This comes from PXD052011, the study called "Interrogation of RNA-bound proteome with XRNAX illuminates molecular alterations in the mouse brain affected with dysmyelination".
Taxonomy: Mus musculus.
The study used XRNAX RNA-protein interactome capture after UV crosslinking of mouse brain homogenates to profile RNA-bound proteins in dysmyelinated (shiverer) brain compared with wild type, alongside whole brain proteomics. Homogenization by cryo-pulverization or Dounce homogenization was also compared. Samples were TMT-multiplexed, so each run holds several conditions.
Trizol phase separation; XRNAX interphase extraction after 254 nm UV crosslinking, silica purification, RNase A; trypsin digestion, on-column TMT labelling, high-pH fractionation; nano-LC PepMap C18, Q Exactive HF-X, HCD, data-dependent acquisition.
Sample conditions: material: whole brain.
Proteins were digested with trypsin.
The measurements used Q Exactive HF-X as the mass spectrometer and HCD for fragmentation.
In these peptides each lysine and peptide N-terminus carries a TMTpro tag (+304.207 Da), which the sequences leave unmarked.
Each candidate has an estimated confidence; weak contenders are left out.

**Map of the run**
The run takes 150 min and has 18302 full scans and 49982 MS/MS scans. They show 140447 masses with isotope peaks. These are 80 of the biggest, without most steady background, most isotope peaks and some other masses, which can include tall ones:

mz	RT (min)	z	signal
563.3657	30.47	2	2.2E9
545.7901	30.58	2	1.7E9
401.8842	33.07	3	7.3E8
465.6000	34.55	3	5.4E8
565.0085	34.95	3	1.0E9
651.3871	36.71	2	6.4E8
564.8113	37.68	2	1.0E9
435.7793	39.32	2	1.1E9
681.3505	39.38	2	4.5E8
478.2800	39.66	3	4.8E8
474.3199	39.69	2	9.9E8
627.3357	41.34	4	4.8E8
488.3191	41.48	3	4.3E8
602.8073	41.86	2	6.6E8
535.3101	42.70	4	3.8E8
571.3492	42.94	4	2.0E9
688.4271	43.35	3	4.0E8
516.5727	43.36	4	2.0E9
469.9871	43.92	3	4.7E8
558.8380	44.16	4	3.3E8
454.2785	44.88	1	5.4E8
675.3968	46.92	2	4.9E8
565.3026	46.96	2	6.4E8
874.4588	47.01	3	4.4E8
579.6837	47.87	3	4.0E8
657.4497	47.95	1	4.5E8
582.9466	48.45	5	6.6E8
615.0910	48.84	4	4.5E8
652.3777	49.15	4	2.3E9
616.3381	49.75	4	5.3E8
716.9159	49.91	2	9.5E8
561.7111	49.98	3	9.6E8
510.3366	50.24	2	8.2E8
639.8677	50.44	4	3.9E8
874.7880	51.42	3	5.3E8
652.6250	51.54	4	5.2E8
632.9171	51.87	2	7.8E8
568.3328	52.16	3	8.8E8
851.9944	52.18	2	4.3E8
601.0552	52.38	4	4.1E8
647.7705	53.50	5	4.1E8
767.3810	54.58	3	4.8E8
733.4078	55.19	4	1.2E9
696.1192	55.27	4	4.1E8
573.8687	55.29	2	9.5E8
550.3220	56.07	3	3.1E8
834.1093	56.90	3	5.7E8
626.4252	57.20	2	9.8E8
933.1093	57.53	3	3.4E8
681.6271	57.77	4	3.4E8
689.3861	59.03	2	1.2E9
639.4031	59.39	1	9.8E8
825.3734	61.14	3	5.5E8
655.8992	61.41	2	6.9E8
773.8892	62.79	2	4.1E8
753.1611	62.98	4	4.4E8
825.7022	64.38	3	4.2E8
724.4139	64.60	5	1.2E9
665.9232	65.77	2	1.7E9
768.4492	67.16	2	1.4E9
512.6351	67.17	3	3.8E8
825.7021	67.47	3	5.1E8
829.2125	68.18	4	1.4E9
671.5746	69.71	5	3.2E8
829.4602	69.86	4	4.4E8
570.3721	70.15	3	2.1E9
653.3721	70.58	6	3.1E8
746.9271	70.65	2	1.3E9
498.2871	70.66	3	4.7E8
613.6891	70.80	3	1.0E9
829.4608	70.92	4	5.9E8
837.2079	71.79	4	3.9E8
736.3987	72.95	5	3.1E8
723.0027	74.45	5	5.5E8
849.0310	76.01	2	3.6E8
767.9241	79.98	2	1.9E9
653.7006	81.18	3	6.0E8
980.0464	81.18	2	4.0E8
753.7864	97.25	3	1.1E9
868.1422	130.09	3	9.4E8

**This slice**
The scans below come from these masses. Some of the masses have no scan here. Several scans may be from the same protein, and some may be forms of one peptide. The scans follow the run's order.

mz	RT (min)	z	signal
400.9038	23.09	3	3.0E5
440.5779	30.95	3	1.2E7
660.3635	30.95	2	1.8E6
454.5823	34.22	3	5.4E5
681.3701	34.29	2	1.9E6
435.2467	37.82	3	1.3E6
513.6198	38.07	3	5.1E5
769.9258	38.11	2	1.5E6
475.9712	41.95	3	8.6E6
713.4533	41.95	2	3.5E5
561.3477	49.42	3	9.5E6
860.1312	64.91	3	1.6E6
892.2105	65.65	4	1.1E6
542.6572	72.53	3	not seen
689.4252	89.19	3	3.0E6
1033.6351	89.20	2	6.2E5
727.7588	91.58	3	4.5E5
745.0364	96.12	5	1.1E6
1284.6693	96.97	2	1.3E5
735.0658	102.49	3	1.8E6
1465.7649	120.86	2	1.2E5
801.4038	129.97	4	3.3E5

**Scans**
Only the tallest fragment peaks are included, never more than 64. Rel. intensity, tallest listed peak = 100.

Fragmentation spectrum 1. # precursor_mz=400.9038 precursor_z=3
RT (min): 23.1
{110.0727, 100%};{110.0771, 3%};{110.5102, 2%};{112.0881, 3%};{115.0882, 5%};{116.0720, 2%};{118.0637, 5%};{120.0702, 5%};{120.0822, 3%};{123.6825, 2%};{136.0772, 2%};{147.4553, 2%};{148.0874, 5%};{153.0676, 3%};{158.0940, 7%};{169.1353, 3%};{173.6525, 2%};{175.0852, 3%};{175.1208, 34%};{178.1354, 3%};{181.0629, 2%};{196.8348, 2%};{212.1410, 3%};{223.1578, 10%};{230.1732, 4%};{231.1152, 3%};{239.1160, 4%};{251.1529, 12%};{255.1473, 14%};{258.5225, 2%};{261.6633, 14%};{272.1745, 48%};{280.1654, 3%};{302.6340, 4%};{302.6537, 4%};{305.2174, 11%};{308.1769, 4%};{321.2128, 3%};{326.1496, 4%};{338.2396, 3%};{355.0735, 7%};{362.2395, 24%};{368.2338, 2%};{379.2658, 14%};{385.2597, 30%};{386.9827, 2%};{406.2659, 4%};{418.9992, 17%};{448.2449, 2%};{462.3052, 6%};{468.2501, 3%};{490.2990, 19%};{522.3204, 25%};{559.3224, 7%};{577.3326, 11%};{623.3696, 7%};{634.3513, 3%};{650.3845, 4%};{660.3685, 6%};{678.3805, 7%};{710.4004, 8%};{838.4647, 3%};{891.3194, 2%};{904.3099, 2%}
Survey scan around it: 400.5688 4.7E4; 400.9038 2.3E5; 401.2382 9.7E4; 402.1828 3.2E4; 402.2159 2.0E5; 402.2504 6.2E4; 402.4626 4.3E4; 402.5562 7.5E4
Proposed sequence: GQSTHLPR via the M+1 peak
Reliability: firm, 99%
Ion assignments:
mz,ion
110.0727,imm(H)
112.0881,imm(R-NH3)
158.0940,y1-NH3
175.1208,y1
223.1578,int HL-CO
239.1160,int TH
251.1529,int HL
255.1473,y2-NH3
261.6633,y4(2+)
272.1745,y2
305.2174,intact tag
326.1496,int STH
362.2395,b1
368.2338,y3-NH3
385.2597,y3
462.3052,a2
490.2990,b2
522.3204,y4
559.3224,b3-H2O
577.3326,b3
623.3696,y5
650.3845,a4
660.3685,b4-H2O
678.3805,b4
710.4004,y6
838.4647,y7

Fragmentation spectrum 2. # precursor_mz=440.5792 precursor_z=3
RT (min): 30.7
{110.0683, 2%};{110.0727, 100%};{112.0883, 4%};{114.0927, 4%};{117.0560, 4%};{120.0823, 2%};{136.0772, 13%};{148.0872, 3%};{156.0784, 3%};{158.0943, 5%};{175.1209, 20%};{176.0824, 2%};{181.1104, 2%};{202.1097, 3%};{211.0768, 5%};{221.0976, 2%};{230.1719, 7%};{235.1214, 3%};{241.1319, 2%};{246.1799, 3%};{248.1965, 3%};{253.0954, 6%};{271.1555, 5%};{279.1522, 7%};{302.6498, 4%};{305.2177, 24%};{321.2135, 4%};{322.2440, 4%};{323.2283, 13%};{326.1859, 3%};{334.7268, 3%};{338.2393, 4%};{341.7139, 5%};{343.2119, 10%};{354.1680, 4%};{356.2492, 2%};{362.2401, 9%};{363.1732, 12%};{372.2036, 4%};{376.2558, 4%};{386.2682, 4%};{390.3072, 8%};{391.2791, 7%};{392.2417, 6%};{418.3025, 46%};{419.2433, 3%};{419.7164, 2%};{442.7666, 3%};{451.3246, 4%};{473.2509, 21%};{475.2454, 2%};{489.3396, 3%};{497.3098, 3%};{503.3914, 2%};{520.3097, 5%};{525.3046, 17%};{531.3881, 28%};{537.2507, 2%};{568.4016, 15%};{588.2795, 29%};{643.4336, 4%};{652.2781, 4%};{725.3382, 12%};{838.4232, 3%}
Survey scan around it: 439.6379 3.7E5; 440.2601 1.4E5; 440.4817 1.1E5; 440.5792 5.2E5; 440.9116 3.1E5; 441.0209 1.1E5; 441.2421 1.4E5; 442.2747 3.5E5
Proposed sequence: LIHDTNM[Oxidation]R
Reliability: firm, 98%
Ion assignments:
mz,ion
110.0727,imm(H)
112.0883,imm(R-NH3)
158.0943,y1-NH3
175.1209,y1
253.0954,int HD
305.2177,intact tag
334.7268,b3(2+)
372.2036,y3-CH4SO
390.3072,a1
392.2417,b4(2+)
418.3025,b1
419.2433,prec-CH4SO(3+)
442.7666,b5(2+)
473.2509,y4-CH4SO
503.3914,a2
531.3881,b2
537.2507,y4
588.2795,y5-CH4SO
652.2781,y5
725.3382,y6-CH4SO
838.4232,y7-CH4SO

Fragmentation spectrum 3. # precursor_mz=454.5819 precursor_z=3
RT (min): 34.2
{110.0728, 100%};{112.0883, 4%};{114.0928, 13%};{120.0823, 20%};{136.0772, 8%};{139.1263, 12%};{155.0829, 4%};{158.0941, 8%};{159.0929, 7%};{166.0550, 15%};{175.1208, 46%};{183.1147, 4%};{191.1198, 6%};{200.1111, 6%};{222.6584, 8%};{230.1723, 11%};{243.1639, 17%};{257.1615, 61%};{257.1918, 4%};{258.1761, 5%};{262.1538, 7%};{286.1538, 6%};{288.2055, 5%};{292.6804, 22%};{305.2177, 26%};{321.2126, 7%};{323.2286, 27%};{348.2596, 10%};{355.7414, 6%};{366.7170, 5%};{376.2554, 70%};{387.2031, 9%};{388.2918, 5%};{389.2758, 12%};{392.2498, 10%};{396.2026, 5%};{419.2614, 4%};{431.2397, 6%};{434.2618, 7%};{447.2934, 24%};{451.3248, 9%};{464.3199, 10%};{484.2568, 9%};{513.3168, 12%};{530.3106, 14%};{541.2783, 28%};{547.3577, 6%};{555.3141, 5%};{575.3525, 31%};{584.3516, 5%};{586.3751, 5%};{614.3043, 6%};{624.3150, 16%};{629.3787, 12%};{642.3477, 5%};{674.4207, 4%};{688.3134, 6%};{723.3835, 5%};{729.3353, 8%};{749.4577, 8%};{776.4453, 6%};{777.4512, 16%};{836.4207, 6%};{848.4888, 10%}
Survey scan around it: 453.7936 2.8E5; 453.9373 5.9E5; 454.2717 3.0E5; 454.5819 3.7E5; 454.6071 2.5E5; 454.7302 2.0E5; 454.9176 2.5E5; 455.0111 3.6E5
Proposed sequence: AAQVM[Oxidation]GPPDR
Reliability: firm, 99%
Ion assignments:
mz,ion
112.0883,imm(R-NH3)
158.0941,y1-NH3
175.1208,y1
305.2177,intact tag
348.2596,a1
376.2554,b1
387.2031,y3
447.2934,b2
484.2568,y4
541.2783,y5
547.3577,a3
575.3525,b3
624.3150,y6-CH4SO
674.4207,b4
688.3134,y6
723.3835,y7-CH4SO

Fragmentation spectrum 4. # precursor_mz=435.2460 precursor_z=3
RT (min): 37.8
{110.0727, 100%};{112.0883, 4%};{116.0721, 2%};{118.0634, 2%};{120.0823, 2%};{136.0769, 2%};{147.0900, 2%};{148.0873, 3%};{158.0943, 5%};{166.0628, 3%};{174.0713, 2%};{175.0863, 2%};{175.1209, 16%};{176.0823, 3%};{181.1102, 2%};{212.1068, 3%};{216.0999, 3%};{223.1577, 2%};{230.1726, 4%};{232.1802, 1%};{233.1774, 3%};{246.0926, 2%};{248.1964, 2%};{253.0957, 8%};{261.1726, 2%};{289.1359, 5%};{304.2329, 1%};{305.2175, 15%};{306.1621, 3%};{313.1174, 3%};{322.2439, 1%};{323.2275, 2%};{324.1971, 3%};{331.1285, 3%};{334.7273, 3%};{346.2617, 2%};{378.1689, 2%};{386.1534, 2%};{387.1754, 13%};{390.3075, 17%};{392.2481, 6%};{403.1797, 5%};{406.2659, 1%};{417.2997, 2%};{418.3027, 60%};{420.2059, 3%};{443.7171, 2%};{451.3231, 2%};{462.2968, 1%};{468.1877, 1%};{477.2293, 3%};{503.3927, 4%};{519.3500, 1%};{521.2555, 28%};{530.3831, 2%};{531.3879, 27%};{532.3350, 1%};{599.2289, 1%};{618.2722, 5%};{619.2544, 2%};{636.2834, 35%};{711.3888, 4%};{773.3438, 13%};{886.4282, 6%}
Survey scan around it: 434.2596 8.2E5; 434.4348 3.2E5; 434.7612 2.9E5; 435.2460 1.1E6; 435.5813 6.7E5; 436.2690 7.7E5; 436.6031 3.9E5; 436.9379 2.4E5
Relative to scan 2, this peptide measures about 16.00 Da lighter. Shared peaks include scan 2's b1, b2, b3(2+) and y1. Shifted by that mass: scan 2's y4 to 521.2555, y5 to 636.2834.
Proposed sequence: LIHDTNMR
Reliability: firm, 99%
Ion assignments:
mz,ion
110.0727,imm(H)
112.0883,imm(R-NH3)
158.0943,y1-NH3
175.1209,y1
216.0999,int TN
246.0926,int NM
253.0957,int HD
289.1359,y2-NH3
305.2175,intact tag
306.1621,y2
313.1174,int DTN-H2O
331.1285,int DTN
334.7273,b3(2+)
378.1689,y6-H2O(2+)
387.1754,y6(2+)
390.3075,a1
403.1797,y3-NH3
418.3027,b1
420.2059,y3
443.7171,y7(2+)
468.1877,int HDTN
503.3927,a2
521.2555,y4
531.3879,b2
618.2722,y5-H2O
619.2544,y5-NH3
636.2834,y5
773.3438,y6
886.4282,y7

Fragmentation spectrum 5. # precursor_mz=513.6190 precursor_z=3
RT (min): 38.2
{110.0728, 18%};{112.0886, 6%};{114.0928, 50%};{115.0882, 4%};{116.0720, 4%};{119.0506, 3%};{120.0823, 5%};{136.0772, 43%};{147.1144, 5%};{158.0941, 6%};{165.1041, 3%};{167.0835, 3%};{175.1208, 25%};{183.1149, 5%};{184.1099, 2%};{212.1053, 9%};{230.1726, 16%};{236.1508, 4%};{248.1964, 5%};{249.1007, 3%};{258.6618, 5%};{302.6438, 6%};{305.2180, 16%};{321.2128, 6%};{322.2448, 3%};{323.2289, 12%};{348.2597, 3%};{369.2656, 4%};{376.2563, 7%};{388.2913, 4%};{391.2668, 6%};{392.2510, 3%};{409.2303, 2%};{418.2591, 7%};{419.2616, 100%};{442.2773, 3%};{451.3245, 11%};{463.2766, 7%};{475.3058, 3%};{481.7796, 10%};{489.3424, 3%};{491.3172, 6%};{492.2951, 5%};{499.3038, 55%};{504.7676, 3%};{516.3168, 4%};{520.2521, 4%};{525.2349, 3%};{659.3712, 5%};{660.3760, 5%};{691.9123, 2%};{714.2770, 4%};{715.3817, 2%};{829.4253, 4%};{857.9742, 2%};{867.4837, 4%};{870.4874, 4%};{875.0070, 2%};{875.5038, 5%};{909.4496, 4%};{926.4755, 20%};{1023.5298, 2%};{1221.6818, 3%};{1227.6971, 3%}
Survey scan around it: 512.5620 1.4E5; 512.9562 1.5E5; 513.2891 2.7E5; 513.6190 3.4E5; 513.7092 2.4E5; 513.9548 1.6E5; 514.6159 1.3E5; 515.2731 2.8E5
Proposed sequence: NPPPNTDPNLR
Reliability: firm, 99%
Ion assignments:
mz,ion
112.0886,imm(R-NH3)
158.0941,y1-NH3
175.1208,y1
305.2180,intact tag
391.2668,a1
419.2616,b1
499.3038,y4
516.3168,b2
525.2349,int PPNTD
715.3817,y6
829.4253,y7
909.4496,y8-NH3
926.4755,y8
1023.5298,y9

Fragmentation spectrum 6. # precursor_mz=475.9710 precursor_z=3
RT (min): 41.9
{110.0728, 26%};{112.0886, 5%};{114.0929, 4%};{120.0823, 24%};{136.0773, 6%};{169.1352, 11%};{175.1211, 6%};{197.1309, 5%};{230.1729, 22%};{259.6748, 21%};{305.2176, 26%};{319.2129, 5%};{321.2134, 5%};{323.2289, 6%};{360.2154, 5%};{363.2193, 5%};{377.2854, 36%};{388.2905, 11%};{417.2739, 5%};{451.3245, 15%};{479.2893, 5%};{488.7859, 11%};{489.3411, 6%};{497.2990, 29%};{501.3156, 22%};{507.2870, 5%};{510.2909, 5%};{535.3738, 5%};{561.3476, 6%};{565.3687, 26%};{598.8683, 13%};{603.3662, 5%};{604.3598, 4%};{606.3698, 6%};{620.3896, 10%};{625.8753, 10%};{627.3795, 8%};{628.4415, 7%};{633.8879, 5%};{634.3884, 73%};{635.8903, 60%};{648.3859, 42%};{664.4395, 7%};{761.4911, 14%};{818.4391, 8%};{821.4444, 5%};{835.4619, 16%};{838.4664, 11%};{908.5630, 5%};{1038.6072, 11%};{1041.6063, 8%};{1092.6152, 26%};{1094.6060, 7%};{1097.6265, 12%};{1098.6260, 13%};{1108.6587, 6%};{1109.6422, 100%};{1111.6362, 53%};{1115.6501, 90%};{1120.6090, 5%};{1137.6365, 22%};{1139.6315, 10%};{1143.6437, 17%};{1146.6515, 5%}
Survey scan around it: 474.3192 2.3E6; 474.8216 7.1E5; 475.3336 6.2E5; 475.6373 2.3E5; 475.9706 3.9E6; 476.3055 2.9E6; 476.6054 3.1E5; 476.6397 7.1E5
Proposed sequence: GRFPVNK
Reliability: firm, 99%
Ion assignments:
mz,ion
112.0886,imm(R-NH3)
120.0823,imm(F)
259.6748,b2(2+)
305.2176,intact tag
451.3245,y1
479.2893,b6-H2O(2+)
501.3156,b2-NH3
565.3687,y2
648.3859,b3-NH3
664.4395,y3
761.4911,y4
908.5630,y5

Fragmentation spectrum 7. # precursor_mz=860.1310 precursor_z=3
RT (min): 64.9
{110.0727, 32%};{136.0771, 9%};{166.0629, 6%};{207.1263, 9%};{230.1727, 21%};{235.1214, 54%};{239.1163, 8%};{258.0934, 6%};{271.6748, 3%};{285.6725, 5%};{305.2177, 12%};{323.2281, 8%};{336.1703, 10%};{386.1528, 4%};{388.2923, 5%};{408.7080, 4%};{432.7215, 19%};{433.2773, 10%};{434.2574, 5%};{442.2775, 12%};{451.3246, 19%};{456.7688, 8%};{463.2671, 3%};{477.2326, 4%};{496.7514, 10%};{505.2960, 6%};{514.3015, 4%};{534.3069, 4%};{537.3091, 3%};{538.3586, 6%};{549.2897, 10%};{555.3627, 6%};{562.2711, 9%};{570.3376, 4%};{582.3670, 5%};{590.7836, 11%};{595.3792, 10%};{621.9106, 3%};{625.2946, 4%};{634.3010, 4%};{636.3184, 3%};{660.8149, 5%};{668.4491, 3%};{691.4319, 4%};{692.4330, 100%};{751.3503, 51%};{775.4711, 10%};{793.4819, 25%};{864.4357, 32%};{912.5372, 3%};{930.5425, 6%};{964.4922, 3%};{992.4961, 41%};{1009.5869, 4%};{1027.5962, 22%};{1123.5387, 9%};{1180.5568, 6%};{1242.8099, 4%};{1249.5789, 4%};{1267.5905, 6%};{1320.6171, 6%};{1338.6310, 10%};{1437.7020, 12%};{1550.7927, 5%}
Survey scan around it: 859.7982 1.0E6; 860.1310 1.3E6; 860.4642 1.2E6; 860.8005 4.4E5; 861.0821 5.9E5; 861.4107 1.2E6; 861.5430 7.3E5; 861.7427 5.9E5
Proposed sequence: EDSDIQMGSAVLPHTPGSK via the M+1 peak
Reliability: firm, 99%
Ion assignments:
mz,ion
110.0727,imm(H)
207.1263,int PH-CO
235.1214,int PH
239.1163,int HT
305.2177,intact tag
336.1703,int PHT
434.2574,b1
451.3246,y1
456.7688,y6-H2O(2+)
505.2960,y7-H2O(2+)
514.3015,y7(2+)
538.3586,y2
549.2897,b2
595.3792,y3
636.3184,b3
692.4330,y4
751.3503,b4
775.4711,y5-H2O
793.4819,y5
864.4357,b5
912.5372,y6-H2O
930.5425,y6
992.4961,b6
1009.5869,y7-H2O
1027.5962,y7
1123.5387,b7
1180.5568,b8
1249.5789,b9-H2O
1267.5905,b9
1320.6171,b10-H2O
1338.6310,b10
1437.7020,b11
1550.7927,b12

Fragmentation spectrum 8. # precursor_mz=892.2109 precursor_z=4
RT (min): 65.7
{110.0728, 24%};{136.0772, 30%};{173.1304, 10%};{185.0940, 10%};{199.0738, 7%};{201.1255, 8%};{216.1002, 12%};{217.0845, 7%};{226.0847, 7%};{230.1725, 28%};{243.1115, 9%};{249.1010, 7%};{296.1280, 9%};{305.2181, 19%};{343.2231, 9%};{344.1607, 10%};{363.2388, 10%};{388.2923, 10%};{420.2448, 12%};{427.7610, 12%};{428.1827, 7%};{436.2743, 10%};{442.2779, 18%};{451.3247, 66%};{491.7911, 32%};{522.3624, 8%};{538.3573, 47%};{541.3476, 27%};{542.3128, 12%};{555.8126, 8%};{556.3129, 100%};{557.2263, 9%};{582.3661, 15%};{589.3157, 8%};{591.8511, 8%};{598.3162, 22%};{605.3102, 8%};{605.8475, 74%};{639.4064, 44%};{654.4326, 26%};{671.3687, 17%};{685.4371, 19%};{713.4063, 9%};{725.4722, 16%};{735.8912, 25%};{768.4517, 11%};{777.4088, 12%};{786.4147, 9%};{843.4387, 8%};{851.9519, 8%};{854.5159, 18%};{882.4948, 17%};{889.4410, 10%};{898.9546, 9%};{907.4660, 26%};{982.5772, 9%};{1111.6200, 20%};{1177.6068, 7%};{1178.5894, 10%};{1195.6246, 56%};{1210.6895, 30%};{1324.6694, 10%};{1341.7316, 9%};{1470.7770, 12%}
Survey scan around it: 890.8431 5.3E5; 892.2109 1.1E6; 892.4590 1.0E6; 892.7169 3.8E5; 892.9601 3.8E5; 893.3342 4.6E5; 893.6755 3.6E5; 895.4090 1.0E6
Proposed sequence: HVIAEQEVMETNQVESIEPSENETSK
Reliability: firm, 99%
Ion assignments:
mz,ion
110.0728,imm(H)
173.1304,int SI-CO
185.0940,int PS
199.0738,int ES-H2O
201.1255,int SI
216.1002,int TN
217.0845,int ES
243.1115,int NQ
305.2181,intact tag
344.1607,int TNQ
363.2388,b4(2+)
427.7610,b5(2+)
428.1827,int PSEN
442.2779,b1
451.3247,y1
491.7911,b6(2+)
538.3573,y2
541.3476,b2
556.3129,b7(2+)
557.2263,int PSENE
589.3157,y8-H2O(2+)
598.3162,y8(2+)
605.8475,b8(2+)
639.4064,y3
654.4326,b3
671.3687,b9(2+)
725.4722,b4
735.8912,b10(2+)
768.4517,y4
777.4088,b11-H2O(2+)
786.4147,b11(2+)
843.4387,b12(2+)
854.5159,b5
882.4948,y5
898.9546,b13-NH3(2+)
907.4660,b13(2+)
982.5772,b6
1111.6200,b7
1177.6068,y8-H2O
1178.5894,y8-NH3
1195.6246,y8
1210.6895,b8
1324.6694,y9
1341.7316,b9
1470.7770,b10

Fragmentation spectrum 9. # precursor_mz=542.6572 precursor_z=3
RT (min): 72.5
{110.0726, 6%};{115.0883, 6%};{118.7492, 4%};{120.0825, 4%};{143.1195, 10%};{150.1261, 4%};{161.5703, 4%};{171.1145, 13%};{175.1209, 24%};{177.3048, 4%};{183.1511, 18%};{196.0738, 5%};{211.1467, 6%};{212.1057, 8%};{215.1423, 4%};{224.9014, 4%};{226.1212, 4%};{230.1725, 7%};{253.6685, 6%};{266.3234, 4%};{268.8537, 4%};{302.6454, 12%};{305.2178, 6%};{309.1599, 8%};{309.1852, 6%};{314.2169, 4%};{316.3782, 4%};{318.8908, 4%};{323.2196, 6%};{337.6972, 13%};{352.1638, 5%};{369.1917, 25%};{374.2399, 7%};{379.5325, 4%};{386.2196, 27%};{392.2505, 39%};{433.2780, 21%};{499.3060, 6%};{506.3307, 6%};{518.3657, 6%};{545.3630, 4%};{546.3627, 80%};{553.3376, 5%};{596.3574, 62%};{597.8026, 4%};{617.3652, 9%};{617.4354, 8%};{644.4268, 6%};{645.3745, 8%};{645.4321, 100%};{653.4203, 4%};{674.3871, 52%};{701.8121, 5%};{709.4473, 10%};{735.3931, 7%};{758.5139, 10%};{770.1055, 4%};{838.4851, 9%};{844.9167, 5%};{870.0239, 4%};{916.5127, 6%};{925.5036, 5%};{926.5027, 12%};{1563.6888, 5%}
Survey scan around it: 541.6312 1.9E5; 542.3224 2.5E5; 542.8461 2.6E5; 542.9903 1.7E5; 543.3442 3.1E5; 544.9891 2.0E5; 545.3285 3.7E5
Proposed sequence: SPQGLELPLPNR via the M+1 peak
Reliability: firm, 99%
Ion assignments:
mz,ion
175.1209,y1
305.2178,intact tag
369.1917,y3-NH3
386.2196,y3
392.2505,b1
499.3060,y4
596.3574,y5
617.3652,b3
674.3871,b4
709.4473,y6
838.4851,y7
916.5127,b6

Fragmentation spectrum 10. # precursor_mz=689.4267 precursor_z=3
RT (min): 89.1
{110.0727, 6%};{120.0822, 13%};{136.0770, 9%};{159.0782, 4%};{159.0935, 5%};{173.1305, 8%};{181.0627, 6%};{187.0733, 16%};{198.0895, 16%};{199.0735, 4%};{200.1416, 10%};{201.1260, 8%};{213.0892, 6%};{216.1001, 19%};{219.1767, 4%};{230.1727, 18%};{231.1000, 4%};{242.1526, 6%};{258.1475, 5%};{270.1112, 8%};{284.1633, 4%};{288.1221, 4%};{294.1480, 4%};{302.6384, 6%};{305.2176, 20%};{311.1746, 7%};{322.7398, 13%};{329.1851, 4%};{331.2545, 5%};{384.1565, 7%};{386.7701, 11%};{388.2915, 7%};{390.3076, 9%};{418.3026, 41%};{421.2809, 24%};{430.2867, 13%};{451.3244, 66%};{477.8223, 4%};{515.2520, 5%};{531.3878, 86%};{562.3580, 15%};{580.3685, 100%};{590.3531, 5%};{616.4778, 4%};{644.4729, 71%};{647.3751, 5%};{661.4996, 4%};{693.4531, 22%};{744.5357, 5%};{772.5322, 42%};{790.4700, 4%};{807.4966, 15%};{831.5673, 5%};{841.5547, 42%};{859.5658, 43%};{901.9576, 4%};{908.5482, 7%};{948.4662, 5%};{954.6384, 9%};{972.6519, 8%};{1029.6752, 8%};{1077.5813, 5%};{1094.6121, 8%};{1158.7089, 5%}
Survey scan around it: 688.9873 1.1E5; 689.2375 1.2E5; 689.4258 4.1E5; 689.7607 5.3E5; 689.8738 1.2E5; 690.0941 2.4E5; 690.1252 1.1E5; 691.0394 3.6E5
Proposed sequence: LLLQSIGETNIEK
Reliability: firm, 99%
Ion assignments:
mz,ion
159.0782,int GE-CO
173.1305,int SI-CO
187.0733,int GE
198.0895,int QS-H2O
201.1260,int SI
213.0892,int ET-H2O
216.1001,int QS
231.1000,int ET
242.1526,int LQ
258.1475,int SIG
270.1112,int GET-H2O
288.1221,int GET
305.2176,intact tag
311.1746,int LQS-H2O
329.1851,int LQS
390.3076,a1
418.3026,b1
451.3244,y1
531.3878,b2
562.3580,y2-H2O
580.3685,y2
616.4778,a3
644.4729,b3
693.4531,y3
744.5357,a4
772.5322,b4
790.4700,y4-NH3
807.4966,y4
831.5673,a5
841.5547,b5-H2O
859.5658,b5
908.5482,y5
954.6384,b6-H2O
972.6519,b6
1029.6752,b7
1077.5813,y7-NH3
1094.6121,y7
1158.7089,b8

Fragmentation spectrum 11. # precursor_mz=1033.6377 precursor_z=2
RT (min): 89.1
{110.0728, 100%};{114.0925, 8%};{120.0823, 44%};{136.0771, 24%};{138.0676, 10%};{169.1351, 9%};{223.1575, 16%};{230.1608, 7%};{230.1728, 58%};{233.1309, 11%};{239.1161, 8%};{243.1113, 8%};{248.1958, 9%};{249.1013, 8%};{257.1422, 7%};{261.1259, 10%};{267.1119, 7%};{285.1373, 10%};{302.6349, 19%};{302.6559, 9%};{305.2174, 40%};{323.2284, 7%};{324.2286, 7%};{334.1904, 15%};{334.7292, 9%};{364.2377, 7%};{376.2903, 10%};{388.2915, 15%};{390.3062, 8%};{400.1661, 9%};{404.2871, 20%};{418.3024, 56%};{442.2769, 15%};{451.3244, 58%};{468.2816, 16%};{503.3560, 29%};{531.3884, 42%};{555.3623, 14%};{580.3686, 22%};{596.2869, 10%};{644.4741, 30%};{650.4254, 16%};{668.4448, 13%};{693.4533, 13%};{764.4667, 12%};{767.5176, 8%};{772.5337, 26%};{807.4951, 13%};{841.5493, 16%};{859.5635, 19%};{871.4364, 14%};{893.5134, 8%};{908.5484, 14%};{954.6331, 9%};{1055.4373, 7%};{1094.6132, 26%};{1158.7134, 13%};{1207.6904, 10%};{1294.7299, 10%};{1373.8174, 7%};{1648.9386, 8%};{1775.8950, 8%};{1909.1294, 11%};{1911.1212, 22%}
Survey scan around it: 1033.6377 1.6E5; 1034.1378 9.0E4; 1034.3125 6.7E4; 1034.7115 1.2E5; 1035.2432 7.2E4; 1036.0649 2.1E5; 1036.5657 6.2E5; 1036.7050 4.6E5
Same neutral mass as scan 10, in a different charge state and at about the same time. Recurring here: scan 10's b5, b8, y1, y2, y3, y4, y5 and y7.
Proposed sequence: LLLQSIGETNIEK
Reliability: firm, 99%
Ion assignments:
mz,ion
305.2174,intact tag
390.3062,a1
418.3024,b1
451.3244,y1
531.3884,b2
580.3686,y2
644.4741,b3
693.4533,y3
772.5337,b4
807.4951,y4
841.5493,b5-H2O
859.5635,b5
908.5484,y5
954.6331,b6-H2O
1094.6132,y7
1158.7134,b8
1207.6904,y8
1294.7299,y9
1373.8174,b10

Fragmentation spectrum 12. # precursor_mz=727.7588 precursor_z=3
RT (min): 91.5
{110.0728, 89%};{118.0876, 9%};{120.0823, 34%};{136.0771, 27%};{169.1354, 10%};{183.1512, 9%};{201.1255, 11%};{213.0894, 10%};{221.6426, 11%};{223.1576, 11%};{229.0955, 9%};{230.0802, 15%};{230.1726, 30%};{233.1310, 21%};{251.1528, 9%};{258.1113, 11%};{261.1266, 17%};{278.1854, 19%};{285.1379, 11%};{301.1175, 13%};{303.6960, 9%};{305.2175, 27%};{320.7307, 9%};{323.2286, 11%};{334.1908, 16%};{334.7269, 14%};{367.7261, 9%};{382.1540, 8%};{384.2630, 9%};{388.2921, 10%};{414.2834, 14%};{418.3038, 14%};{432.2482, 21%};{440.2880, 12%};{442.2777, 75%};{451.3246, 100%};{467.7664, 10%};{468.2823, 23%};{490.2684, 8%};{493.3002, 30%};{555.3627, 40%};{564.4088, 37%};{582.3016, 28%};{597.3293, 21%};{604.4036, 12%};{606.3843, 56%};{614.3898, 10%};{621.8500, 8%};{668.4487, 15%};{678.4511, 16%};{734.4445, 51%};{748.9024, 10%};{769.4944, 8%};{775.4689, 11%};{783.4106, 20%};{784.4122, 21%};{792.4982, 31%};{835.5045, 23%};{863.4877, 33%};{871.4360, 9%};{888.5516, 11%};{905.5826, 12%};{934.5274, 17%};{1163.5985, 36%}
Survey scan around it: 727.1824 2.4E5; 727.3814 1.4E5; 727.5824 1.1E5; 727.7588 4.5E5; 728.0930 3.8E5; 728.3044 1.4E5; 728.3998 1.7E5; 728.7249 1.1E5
Proposed sequence: STLQEANDILNNLK
Reliability: firm, 99%
Ion assignments:
mz,ion
301.1175,int AND
305.2175,intact tag
451.3246,y1
493.3002,b2
564.4088,y2
606.3843,b3
678.4511,y3
734.4445,b4
775.4689,y4-NH3
792.4982,y4
863.4877,b5
888.5516,y5-NH3
905.5826,y5
934.5274,b6
1163.5985,b8

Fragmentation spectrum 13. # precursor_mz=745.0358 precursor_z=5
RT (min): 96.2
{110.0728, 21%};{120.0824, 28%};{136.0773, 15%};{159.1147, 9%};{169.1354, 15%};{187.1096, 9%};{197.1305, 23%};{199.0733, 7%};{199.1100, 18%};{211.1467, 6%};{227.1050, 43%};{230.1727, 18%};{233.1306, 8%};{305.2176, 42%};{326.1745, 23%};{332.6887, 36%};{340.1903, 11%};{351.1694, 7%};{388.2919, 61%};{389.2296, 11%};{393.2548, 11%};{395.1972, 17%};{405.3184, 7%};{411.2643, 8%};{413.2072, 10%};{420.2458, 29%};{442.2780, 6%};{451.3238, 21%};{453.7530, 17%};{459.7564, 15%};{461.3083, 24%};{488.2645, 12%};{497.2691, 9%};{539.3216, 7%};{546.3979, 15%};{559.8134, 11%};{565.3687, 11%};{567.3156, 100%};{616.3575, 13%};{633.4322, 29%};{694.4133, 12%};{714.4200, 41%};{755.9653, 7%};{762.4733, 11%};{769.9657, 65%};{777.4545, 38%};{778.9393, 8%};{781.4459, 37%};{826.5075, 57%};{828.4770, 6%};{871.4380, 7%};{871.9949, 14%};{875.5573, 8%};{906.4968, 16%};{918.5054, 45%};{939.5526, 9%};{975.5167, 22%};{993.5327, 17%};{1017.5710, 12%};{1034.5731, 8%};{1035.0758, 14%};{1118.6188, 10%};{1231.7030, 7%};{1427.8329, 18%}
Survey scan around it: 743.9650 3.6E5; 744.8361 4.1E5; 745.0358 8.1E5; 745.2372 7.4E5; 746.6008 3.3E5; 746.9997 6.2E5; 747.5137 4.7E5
Proposed sequence: DFPLESIKLPEVSVEPVLTVHSENK via the M+2 peak
Reliability: firm, 99%
Ion assignments:
mz,ion
110.0728,imm(H)
120.0824,imm(F)
159.1147,int VS-CO
169.1354,int PV-CO
187.1096,int VS
197.1305,int PV
199.1100,int PE-CO
211.1467,int PL
227.1050,int PE
305.2176,intact tag
326.1745,int PEV
340.1903,int PLE
411.2643,int PVLT
413.2072,int PEVS
420.2458,b1
451.3238,y1
459.7564,y5(2+)
539.3216,a2
546.3979,int IK
559.8134,y7(2+)
565.3687,y2
567.3156,b2
616.3575,y8(2+)
633.4322,int SIK
694.4133,y3
714.4200,y10(2+)
762.4733,int ESIK
769.9657,b8(2+)
777.4545,b4
778.9393,y11(2+)
781.4459,y4
826.5075,b9(2+)
828.4770,y12(2+)
871.9949,y13(2+)
906.4968,b5
918.5054,y5
939.5526,b11(2+)
975.5167,b6-H2O
993.5327,b6
1017.5710,y6
1034.5731,y16(2+)
1035.0758,y16(2+) 13C
1118.6188,y7
1231.7030,y8
1427.8329,y10

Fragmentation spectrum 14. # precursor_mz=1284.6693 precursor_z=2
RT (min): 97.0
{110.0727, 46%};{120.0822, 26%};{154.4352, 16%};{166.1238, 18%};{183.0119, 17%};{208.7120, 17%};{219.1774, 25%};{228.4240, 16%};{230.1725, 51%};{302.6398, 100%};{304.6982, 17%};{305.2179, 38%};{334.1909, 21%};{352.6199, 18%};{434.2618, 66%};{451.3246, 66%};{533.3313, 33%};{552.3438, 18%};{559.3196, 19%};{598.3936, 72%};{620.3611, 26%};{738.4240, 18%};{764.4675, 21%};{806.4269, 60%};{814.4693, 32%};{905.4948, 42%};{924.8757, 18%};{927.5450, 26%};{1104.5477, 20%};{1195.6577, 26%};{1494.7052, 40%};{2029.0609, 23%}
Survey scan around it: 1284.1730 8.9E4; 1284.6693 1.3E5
Proposed sequence: EVSADVSEEENFLTDFK via the M+1 peak
Reliability: good, 85%
Close rivals: EVSADVSEEEN[Deamidated]FLTDFK (speculative, 15%)
Deamidation and a 13C precursor both add about 1 Da.
Ion assignments, taking the likeliest candidate:
mz,ion
120.0822,imm(F)
305.2179,intact tag
434.2618,b1
451.3246,y1
533.3313,b2
598.3936,y2
620.3611,b3
806.4269,b5
814.4693,y4
905.4948,b6
927.5450,y5

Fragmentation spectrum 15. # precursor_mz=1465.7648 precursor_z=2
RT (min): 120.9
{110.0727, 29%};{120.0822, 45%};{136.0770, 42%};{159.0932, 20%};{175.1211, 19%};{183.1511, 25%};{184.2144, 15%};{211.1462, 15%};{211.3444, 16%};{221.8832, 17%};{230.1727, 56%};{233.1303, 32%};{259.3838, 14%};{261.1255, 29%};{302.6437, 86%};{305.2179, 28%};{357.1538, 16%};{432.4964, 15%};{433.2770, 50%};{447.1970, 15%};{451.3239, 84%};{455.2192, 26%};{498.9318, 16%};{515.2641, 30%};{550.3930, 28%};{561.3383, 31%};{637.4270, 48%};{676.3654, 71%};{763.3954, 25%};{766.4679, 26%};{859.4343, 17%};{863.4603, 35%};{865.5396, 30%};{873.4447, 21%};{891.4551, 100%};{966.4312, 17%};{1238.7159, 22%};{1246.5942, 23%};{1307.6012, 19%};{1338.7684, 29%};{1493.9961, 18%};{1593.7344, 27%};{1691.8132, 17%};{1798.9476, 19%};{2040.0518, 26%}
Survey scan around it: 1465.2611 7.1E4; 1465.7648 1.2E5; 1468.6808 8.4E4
Proposed sequence: QQDSQPEEVMDVLEMVESVK via the M+2 peak
Reliability: firm, 99%
Ion assignments:
mz,ion
305.2179,intact tag
433.2770,b1
447.1970,int MVES
451.3239,y1
455.2192,int PEEV
550.3930,y2
561.3383,b2
637.4270,y3
676.3654,b3
763.3954,b4
766.4679,y4
863.4603,a5
865.5396,y5
873.4447,b5-H2O
891.4551,b5
1238.7159,y8
1246.5942,b8

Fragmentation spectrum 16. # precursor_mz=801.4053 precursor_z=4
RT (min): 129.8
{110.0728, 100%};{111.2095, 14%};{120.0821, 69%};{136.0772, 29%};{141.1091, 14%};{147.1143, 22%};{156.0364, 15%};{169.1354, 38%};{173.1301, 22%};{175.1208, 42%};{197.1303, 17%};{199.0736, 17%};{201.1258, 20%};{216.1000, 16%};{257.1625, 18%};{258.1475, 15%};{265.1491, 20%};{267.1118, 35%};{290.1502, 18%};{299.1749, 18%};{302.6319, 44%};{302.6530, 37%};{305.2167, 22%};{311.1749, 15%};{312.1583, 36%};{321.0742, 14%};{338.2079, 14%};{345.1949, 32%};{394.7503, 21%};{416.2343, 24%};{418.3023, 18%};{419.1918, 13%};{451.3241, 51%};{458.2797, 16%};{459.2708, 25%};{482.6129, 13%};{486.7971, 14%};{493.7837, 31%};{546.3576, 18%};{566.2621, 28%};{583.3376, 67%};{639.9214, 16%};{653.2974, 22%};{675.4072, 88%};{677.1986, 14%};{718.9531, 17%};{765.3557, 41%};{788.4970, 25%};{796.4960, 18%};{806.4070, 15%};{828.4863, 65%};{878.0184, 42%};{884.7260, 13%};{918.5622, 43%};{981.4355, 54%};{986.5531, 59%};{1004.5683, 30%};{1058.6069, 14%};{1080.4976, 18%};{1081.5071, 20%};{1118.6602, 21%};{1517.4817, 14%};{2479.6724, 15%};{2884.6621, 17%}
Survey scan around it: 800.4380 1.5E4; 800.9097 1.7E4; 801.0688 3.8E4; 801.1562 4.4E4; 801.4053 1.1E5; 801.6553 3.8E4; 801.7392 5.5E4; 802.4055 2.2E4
Proposed sequence: LQELESLIANLGTGDDM[Oxidation]VTDQAFEDR via the M+2 peak
Reliability: good, 85%
Close rivals: LQELESLIAN[Deamidated]LGTGDDM[Oxidation]VTDQAFEDR via the M+1 peak (speculative, 5%)
Deamidation and a 13C precursor both add about 1 Da.
Ion assignments, taking the likeliest candidate:
mz,ion
120.0821,imm(F)
175.1208,y1
216.1000,int GTG
290.1502,y2
299.1749,int IAN
305.2167,intact tag
418.3023,b1
419.1918,y3
546.3576,b2
566.2621,y4
675.4072,b3
765.3557,y6
788.4970,b4
981.4355,y8
986.5531,b6-H2O
1004.5683,b6
1080.4976,y9
1081.5071,y9 13C

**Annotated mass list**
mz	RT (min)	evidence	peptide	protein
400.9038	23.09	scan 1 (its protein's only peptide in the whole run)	GQSTHLPR via the M+1 peak	Inf2 (rests on one peptide)
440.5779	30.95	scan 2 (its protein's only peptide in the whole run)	LIHDTNM[Oxidation]R	Sv2c (rests on one peptide)
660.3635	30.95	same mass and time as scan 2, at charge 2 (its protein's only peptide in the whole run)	LIHDTNM[Oxidation]R	Sv2c (rests on one peptide)
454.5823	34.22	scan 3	AAQVM[Oxidation]GPPDR	Fubp3
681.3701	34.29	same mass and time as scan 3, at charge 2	AAQVM[Oxidation]GPPDR	Fubp3
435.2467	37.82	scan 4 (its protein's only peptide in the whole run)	LIHDTNMR	Sv2c (rests on one peptide)
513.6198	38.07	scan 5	NPPPNTDPNLR	Fubp3
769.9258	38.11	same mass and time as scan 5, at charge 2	NPPPNTDPNLR	Fubp3
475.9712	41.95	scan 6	GRFPVNK	Ptprz1
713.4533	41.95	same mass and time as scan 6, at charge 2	GRFPVNK	Ptprz1
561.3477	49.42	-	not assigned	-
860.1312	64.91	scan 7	EDSDIQMGSAVLPHTPGSK via the M+1 peak	Ptprz1
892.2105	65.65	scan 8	HVIAEQEVMETNQVESIEPSENETSK	Pnn
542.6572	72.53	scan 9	SPQGLELPLPNR via the M+1 peak	Ank2
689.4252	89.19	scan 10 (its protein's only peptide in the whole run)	LLLQSIGETNIEK	Zcchc10 (rests on one peptide)
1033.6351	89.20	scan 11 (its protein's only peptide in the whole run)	LLLQSIGETNIEK	Zcchc10 (rests on one peptide)
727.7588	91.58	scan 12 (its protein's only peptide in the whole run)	STLQEANDILNNLK	Lamc1 (rests on one peptide)
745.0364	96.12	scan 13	DFPLESIKLPEVSVEPVLTVHSENK via the M+2 peak	Pnn
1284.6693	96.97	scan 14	EVSADVSEEENFLTDFK via the M+1 peak	Ptprz1
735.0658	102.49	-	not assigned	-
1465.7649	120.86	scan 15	QQDSQPEEVMDVLEMVESVK via the M+2 peak	Pnn
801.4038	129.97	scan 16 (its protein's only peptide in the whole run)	LQELESLIANLGTGDDM[Oxidation]VTDQAFEDR via the M+2 peak	Lamc1 (rests on one peptide)

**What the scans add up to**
- Scans 3 and 5: 2 peptides of Far upstream element (FUSE) binding protein 3 (Fubp3, Q3TIX6). These scans cover residues 300-309 and 393-403 of its 575 residues.
- Scans 6, 7 and 14: 3 peptides of Receptor-type tyrosine-protein phosphatase zeta (Ptprz1, B9EKR1). These scans cover residues 570-586, 1441-1447 and 1517-1535 of its 2312 residues.
- Scans 8, 13 and 15: 3 peptides of Pinin (Pnn, O35691). These scans cover residues 377-422 and 537-561 of its 725 residues.
- Scans 12 and 16: 2 peptides of Laminin subunit gamma-1 (Lamc1, P02468). These scans cover residues 1047-1072 and 1356-1369 of its 1607 residues.